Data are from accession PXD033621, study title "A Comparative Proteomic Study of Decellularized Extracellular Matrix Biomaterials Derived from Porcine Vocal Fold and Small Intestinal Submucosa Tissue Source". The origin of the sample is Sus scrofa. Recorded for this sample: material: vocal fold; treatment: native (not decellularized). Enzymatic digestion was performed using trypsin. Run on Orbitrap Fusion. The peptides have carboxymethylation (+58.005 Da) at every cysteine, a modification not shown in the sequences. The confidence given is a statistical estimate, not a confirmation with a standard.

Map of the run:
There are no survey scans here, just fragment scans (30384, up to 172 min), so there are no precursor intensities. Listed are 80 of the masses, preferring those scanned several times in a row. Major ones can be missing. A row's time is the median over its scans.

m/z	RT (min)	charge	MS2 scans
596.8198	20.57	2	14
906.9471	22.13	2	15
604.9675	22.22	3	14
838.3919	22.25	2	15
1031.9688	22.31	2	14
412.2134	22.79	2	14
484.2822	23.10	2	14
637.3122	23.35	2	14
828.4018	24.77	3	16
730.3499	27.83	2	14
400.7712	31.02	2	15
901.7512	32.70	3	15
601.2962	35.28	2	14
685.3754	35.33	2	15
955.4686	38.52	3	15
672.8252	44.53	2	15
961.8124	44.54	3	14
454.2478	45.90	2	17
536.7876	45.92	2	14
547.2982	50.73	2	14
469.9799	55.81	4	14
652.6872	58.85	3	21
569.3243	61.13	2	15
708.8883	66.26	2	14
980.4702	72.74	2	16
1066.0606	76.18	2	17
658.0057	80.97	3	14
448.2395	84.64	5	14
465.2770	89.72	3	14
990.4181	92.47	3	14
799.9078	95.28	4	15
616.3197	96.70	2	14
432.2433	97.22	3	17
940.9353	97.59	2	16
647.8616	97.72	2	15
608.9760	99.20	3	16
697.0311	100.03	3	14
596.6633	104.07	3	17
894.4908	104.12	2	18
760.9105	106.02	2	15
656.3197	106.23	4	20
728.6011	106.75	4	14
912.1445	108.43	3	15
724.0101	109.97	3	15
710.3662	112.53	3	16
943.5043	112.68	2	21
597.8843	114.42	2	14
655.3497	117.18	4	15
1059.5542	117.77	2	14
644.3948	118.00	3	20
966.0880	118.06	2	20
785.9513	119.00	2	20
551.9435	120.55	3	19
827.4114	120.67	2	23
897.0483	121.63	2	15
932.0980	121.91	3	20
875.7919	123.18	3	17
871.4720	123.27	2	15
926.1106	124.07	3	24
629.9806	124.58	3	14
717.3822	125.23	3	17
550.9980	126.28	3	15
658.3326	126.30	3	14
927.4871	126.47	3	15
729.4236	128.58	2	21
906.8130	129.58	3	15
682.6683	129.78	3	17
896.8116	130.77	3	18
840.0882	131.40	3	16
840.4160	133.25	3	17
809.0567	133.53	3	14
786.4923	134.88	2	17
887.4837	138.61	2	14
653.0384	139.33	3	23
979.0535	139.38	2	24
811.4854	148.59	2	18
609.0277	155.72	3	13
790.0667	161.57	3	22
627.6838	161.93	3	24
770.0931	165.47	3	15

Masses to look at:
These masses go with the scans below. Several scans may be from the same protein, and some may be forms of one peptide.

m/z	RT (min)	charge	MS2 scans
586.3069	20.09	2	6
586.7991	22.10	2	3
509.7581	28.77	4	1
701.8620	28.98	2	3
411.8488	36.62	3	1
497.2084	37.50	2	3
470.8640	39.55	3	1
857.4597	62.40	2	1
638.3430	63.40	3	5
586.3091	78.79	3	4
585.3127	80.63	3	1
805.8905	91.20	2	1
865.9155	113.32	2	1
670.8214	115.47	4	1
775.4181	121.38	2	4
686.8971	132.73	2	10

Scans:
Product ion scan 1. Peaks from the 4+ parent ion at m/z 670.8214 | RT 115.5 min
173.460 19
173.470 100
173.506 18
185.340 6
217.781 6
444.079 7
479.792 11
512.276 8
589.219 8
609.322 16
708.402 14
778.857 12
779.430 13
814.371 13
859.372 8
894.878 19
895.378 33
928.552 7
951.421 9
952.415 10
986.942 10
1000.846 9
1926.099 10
Annotation: 589.219 [b(5)], 708.402 [y(6)], 779.430 [y(7)]
Ranked matches:
* VENMDFQSPQLPVTCGPAEGVLYK 60%

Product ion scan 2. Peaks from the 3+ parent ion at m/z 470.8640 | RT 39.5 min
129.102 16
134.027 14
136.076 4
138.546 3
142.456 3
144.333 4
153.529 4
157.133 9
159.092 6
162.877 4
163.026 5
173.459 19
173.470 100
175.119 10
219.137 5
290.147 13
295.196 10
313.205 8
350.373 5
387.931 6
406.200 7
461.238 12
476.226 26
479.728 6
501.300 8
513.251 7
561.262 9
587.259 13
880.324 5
Annotation: 134.027 [a(1)], 159.092 [immonium W], 175.119 [y(1)], 290.147 [y(2)], 476.226 [y(3)], 513.251 [b(4)-18], 561.262 [y(8)(2+)], 587.259 [y(4)-17], 880.324 [y(6)]
Ranked matches:
* CQKICDQWDR 99%

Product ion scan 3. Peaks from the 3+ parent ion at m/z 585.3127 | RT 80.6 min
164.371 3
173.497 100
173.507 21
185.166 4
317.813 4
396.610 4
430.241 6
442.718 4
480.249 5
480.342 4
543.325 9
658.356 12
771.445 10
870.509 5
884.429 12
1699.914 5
Annotation: 430.241 [y(4)], 442.718 [b(8)(2+)], 543.325 [y(5)], 658.356 [y(6)], 771.445 [y(7)], 870.509 [y(8)], 884.429 [b(8)]
Ranked matches:
* THFSPSNIVLDLPSAR 90%

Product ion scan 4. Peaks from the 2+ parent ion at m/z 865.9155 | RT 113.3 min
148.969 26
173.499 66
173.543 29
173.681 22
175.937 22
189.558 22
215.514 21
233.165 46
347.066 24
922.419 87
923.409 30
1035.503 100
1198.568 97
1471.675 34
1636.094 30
Annotation: 233.165 [a(2)], 922.419 [y(8)], 1035.503 [y(9)], 1198.568 [y(10)]
Ranked matches:
* LFSNAYLMDLGGCIR 60%

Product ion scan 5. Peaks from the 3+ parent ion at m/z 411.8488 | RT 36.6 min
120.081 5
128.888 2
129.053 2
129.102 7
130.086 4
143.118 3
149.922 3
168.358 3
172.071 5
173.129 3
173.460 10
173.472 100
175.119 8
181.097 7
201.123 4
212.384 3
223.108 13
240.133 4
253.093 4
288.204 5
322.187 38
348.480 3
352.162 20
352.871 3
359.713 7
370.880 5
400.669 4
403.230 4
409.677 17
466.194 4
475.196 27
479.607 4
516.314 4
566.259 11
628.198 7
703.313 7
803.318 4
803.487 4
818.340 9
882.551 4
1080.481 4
Annotation: 120.081 [immonium F], 172.071 [b(2)], 175.119 [y(1)], 253.093 [int(DH)], 322.187 [y(2)], 352.162 [y(5)(2+)], 400.669 [y(6)-18(2+)], 409.677 [y(6)(2+)], 466.194 [y(7)-18(2+)], 475.196 [y(7)(2+)], 566.259 [y(4)], 703.313 [y(5)], 818.340 [y(6)]
Ranked matches:
* NGLMDHEDFR 99%

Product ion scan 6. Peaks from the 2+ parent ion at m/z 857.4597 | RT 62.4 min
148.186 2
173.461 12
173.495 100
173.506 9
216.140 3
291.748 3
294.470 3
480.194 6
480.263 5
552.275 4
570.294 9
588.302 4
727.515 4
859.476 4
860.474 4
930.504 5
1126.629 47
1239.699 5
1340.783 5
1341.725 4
Annotation: 570.294 [b(7)-18], 588.302 [b(7)], 859.476 [y(8)], 860.474 [y(8) M+1], 930.504 [y(9)], 1126.629 [y(11)]
Ranked matches:
* TGSGATLPVAGADVQTLR 60%

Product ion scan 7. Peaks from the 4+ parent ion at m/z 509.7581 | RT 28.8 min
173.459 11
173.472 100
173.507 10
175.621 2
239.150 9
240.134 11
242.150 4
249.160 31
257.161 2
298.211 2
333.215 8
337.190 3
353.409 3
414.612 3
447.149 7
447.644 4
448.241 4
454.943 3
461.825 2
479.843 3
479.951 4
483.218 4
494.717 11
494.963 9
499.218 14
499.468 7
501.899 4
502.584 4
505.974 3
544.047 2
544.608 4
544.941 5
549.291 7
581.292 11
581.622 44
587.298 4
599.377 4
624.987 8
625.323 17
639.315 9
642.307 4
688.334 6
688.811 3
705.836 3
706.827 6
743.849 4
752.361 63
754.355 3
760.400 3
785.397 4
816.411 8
Annotation: 249.160 [a(2)], 333.215 [y(3)], 448.241 [y(4)], 544.608 [y(14)(3+)], 544.941 [y(14)(3+) M+1], 549.291 [y(5)], 587.298 [y(15)(3+)], 624.987 [y(16)(3+)], 625.323 [y(16)(3+) M+1], 639.315 [y(11)(2+)], 743.849 [y(13)-17(2+)], 752.361 [y(13)(2+)], 816.411 [y(14)(2+)]
Ranked matches:
* YIQKPENRPCSITDSVK 99%

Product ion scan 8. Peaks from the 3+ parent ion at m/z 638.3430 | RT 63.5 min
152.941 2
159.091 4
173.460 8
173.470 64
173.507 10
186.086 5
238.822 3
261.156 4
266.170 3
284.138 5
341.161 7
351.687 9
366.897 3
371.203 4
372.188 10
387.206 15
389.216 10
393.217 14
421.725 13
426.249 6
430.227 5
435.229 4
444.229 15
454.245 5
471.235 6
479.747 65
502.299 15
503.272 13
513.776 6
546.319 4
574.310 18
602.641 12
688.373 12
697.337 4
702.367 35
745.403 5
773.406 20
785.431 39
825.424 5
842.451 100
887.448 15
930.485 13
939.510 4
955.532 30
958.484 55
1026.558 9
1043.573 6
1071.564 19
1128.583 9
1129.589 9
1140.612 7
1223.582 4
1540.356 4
Annotation: 159.091 [immonium W], 186.086 [int(AN)], 261.156 [y(2)], 284.138 [int(PW)], 341.161 [int(GPW)], 351.687 [b(6)(2+)], 371.203 [y(3)-18], 372.188 [y(3)-17], 387.206 [b(7)(2+)], 389.216 [y(3)], 393.217 [y(6)(2+)], 421.725 [y(7)(2+)], 444.229 [b(8)(2+)], 454.245 [int(IGPW)], 471.235 [b(9)-17(2+)], 479.747 [b(9)(2+)], 502.299 [y(4)], 503.272 [b(4)], 574.310 [b(5)], 688.373 [y(5)], 702.367 [b(6)], 773.406 [b(7)], 785.431 [y(6)], 825.424 [y(7)-17], 842.451 [y(7)], 887.448 [b(8)], 930.485 [a(9)], 955.532 [y(8)], 958.484 [b(9)], 1026.558 [y(9)], 1043.573 [a(10)], 1071.564 [b(10)], 1128.583 [b(11)], 1129.589 [b(11) M+1], 1140.612 [y(10)]
Ranked matches:
* RQFAAQANAIGPWIQNK 99%

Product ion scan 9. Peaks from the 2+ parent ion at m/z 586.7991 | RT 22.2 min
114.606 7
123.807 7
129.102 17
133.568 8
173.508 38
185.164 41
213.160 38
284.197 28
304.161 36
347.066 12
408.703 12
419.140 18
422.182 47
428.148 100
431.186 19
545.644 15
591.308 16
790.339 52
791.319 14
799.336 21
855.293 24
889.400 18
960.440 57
Annotation: 185.164 [a(2)], 213.160 [b(2)], 284.197 [b(3)], 304.161 [y(2)], 790.339 [y(6)], 889.400 [y(7)], 960.440 [y(8)]
Ranked matches:
* VLAVNQEN(+0.98)ER 75%

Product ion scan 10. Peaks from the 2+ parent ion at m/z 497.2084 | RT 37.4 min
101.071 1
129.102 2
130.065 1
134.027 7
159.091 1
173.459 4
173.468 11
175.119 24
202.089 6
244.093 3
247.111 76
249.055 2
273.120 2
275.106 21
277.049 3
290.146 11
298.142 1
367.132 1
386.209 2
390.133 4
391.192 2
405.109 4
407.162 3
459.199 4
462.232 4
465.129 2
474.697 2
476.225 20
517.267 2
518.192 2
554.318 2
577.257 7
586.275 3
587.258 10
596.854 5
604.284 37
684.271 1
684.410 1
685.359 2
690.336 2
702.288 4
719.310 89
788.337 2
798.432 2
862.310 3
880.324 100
Compared with scan 2, the neutral mass is about 417.17 Da lighter. Shared peaks include scan 2's y(1), y(2), y(3) and y(6).
Annotation: 101.071 [immonium Q], 159.091 [immonium W], 175.119 [y(1)], 244.093 [int(DQ)], 247.111 [a(2)], 249.055 [int(CD-28)], 273.120 [y(2)-17], 275.106 [b(2)], 277.049 [int(CD)], 290.146 [y(2)], 390.133 [b(3)], 405.109 [int(CDQ)], 459.199 [y(3)-17], 476.225 [y(3)], 518.192 [b(4)], 586.275 [y(4)-18], 587.258 [y(4)-17], 604.284 [y(4)], 702.288 [y(5)-17], 719.310 [y(5)], 862.310 [y(6)-18], 880.324 [y(6)]
Ranked matches:
* ICDQWDR 99%
Likely co-fragmented peptide: KVAEQELLDASER, charge 3, m/z 496.59; its peaks: 391.192 [y(3)], 462.232 [y(4)], 577.257 [y(5)], 798.432 [b(7)]

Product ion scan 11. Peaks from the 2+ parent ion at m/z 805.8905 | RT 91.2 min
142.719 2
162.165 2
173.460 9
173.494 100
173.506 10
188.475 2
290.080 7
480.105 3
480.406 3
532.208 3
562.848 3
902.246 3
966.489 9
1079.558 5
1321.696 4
Annotation: 290.080 [b(2)], 532.208 [b(4)], 966.489 [y(8)], 1321.696 [y(11)]
Ranked matches:
* CQLEIN(+0.98)FNTLQTK 40%
* CQLEINFN(+0.98)TLQTK 40%
* CQLEINFNTLQ(+0.98)TK 5%

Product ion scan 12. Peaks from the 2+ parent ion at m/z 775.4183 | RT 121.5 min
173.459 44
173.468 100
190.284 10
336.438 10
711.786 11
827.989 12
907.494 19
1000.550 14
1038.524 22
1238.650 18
Annotation: 907.494 [y(8)], 1038.524 [y(9)], 1238.650 [y(11)]
Ranked matches:
* LPTSIMFDISNALK 60%

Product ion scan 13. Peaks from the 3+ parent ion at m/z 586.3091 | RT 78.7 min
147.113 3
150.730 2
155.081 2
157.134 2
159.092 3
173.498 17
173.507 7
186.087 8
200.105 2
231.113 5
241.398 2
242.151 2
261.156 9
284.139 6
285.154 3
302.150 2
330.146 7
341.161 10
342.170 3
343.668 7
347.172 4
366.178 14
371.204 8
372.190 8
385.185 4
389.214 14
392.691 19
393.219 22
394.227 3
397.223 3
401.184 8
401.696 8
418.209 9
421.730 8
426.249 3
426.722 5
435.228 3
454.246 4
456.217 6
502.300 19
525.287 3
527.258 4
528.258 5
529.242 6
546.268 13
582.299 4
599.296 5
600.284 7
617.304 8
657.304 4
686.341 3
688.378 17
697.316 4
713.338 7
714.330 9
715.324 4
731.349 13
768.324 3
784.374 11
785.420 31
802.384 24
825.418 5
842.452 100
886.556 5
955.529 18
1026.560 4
Relative to scan 8, the neutral mass is about 156.10 Da lighter. Shared peaks include scan 8's y(2), y(3), y(4), y(5), y(6)(2+), y(7), y(7)(2+) and y(8). Shifted by that mass: scan 8's b(4) to 347.172 (b(3) here), b(5) to 418.209 (b(4) here), b(6) to 546.268 (b(5) here), b(7) to 617.304 (b(6) here), b(8) to 731.349 (b(7) here).
Annotation: 147.113 [y(1)], 155.081 [int(GP)], 159.092 [immonium W], 186.087 [int(AN)], 242.151 [int(IQ)], 261.156 [y(2)], 284.139 [int(PW)], 330.146 [b(3)-17], 341.161 [int(GPW)], 347.172 [b(3)], 371.204 [y(3)-18], 372.190 [y(3)-17], 385.185 [int(AQAN)], 389.214 [y(3)], 393.219 [y(6)(2+)], 397.223 [int(PWI)], 401.184 [b(4)-17], 418.209 [b(4)], 421.730 [y(7)(2+)], 454.246 [int(IGPW)], 502.300 [y(4)], 528.258 [b(5)-18], 529.242 [b(5)-17], 546.268 [b(5)], 599.296 [b(6)-18], 600.284 [b(6)-17], 617.304 [b(6)], 688.378 [y(5)], 713.338 [b(7)-18], 731.349 [b(7)], 784.374 [b(8)-18], 802.384 [b(8)], 825.418 [y(7)-17], 842.452 [y(7)], 955.529 [y(8)]
Ranked matches:
* QFAAQANAIGPWIQNK 99%

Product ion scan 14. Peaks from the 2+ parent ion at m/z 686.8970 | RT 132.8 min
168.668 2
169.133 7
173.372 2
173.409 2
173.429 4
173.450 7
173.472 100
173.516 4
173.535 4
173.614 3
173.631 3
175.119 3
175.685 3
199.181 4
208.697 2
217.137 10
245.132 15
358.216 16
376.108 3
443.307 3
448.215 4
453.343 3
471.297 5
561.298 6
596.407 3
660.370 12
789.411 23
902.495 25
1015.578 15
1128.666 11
Annotation: 175.119 [y(1)], 217.137 [a(2)], 245.132 [b(2)], 358.216 [b(3)], 443.307 [a(4)], 448.215 [y(4)], 471.297 [b(4)], 561.298 [y(5)], 660.370 [y(6)], 789.411 [y(7)], 902.495 [y(8)], 1015.578 [y(9)], 1128.666 [y(10)]
Ranked matches:
* LMLLLEVISGER 99%

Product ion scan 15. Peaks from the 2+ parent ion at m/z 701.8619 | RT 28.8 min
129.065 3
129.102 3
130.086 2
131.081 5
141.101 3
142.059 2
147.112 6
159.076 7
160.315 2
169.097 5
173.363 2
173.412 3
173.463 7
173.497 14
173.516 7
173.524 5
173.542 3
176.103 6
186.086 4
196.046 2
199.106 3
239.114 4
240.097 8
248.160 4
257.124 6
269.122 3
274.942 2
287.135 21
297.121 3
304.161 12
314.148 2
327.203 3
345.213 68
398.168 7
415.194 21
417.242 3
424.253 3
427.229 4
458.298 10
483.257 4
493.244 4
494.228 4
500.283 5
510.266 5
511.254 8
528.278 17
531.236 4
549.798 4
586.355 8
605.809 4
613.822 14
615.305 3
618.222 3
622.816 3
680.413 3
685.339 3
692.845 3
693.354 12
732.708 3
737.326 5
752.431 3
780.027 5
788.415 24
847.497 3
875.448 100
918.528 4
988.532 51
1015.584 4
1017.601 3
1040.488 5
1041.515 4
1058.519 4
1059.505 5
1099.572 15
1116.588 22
Annotation: 129.102 [y(1)-18], 130.086 [y(1)-17], 131.081 [a(2)], 147.112 [y(1)], 159.076 [b(2)], 186.086 [int(GQ)], 199.106 [int(PT)], 248.160 [y(2)], 257.124 [int(QQ)], 269.122 [b(3)-18], 287.135 [b(3)], 314.148 [int(GQQ)], 327.203 [y(3)-18], 345.213 [y(3)], 398.168 [b(4)-17], 415.194 [b(4)], 427.229 [int(GQQL)], 458.298 [y(4)], 500.283 [a(5)], 510.266 [b(5)-18], 511.254 [b(5)-17], 528.278 [b(5)], 549.798 [y(10)-18(2+)], 586.355 [y(5)], 613.822 [y(11)-18(2+)], 615.305 [b(6)], 693.354 [parent-17(2+)], 788.415 [y(7)], 875.448 [y(8)], 988.532 [y(9)], 1058.519 [b(10)], 1099.572 [y(10)-17], 1116.588 [y(10)]
Ranked matches:
* TGQQLSSDQLPTK 99%

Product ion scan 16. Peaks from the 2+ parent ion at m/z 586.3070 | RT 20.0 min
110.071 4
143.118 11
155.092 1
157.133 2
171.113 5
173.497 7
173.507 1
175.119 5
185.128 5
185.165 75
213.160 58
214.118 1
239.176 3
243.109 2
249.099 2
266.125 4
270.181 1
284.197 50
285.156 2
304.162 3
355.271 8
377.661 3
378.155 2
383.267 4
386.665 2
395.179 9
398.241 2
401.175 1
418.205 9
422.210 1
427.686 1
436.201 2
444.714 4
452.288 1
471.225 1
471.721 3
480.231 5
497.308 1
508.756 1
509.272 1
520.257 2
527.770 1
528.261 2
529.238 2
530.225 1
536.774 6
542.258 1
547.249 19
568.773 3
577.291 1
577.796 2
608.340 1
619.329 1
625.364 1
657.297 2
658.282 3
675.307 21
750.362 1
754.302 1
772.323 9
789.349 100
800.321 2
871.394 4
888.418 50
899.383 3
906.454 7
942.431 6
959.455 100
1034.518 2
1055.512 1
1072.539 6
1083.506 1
Annotation: 143.118 [int(AV-28)], 157.133 [int(LA-28)], 171.113 [int(AV)], 175.119 [y(1)], 185.128 [int(LA)], 185.165 [a(2)], 213.160 [b(2)], 214.118 [int(VN)], 243.109 [int(NQ)], 284.197 [b(3)], 285.156 [int(AVN)], 304.162 [y(2)], 355.271 [a(4)], 383.267 [b(4)], 386.665 [y(6)-17(2+)], 395.179 [y(6)(2+)], 398.241 [int(LAVN)], 401.175 [y(3)-17], 418.205 [y(3)], 436.201 [y(7)-17(2+)], 444.714 [y(7)(2+)], 471.225 [y(8)-18(2+)], 471.721 [y(8)-17(2+)], 480.231 [y(8)(2+)], 497.308 [b(5)], 527.770 [y(9)-18(2+)], 528.261 [y(9)-17(2+)], 529.238 [y(4)-18], 530.225 [y(4)-17], 536.774 [y(9)(2+)], 547.249 [y(4)], 577.796 [parent-17(2+)], 608.340 [b(6)-17], 625.364 [b(6)], 657.297 [y(5)-18], 658.282 [y(5)-17], 675.307 [y(5)], 772.323 [y(6)-17], 789.349 [y(6)], 871.394 [y(7)-17], 888.418 [y(7)], 942.431 [y(8)-17], 959.455 [y(8)], 1055.512 [y(9)-17], 1072.539 [y(9)]
Ranked matches:
* VLAVNQENER 99%

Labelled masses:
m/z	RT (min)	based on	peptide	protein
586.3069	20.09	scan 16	VLAVNQENER	ACTN2
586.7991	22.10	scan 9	VLAVNQEN(+0.98)ER (uncertain)	ACTN2, if the peptide is right
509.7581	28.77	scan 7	YIQKPENRPCSITDSVK	ABI3BP
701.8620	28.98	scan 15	TGQQLSSDQLPTK	ABI3BP
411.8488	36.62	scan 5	NGLMDHEDFR	ACTN2
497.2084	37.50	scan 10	ICDQWDR	ACTN2
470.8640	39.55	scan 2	CQKICDQWDR	ACTN2
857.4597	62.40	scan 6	TGSGATLPVAGADVQTLR (uncertain)	Sulfhydryl oxidase (A0A8D0YZU2), if the peptide is right
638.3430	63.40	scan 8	RQFAAQANAIGPWIQNK	ACTN2
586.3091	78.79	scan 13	QFAAQANAIGPWIQNK	ACTN2
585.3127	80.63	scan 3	THFSPSNIVLDLPSAR	Sulfhydryl oxidase (A0A8D0YZU2)
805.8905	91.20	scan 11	CQLEIN(+0.98)FNTLQTK (site uncertain)	ACTN2
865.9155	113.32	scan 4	LFSNAYLMDLGGCIR (uncertain)	Aldehyde dehydrogenase 1A1 (A0A8D1TNV3), if the peptide is right
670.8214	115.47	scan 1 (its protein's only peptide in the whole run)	VENMDFQSPQLPVTCGPAEGVLYK (uncertain)	Nuclear body protein SP140-like protein (A0A8D1BXV7), if the peptide is right (rests on one peptide)
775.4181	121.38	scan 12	LPTSIMFDISNALK (uncertain)	ABI3BP, if the peptide is right
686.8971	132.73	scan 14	LMLLLEVISGER	ACTN2

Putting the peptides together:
- Scans 2, 5, 8, 10, 11, 13, 14 and 16: 8 peptides of F-actin cross-linking protein (ACTN2, F1RHL9). These scans cover residues 72-83, 272-281, 339-351, 483-492, 640-656 and 770-779 of its 894 residues. Scan 9 may belong here too.
- Scans 7 and 15: 2 peptides of ABI family member 3 binding protein (ABI3BP, A0A8D1C1Z1). These scans cover residues 1398-1414 and 1617-1629 of its 1668 residues. Scan 12 may belong here too.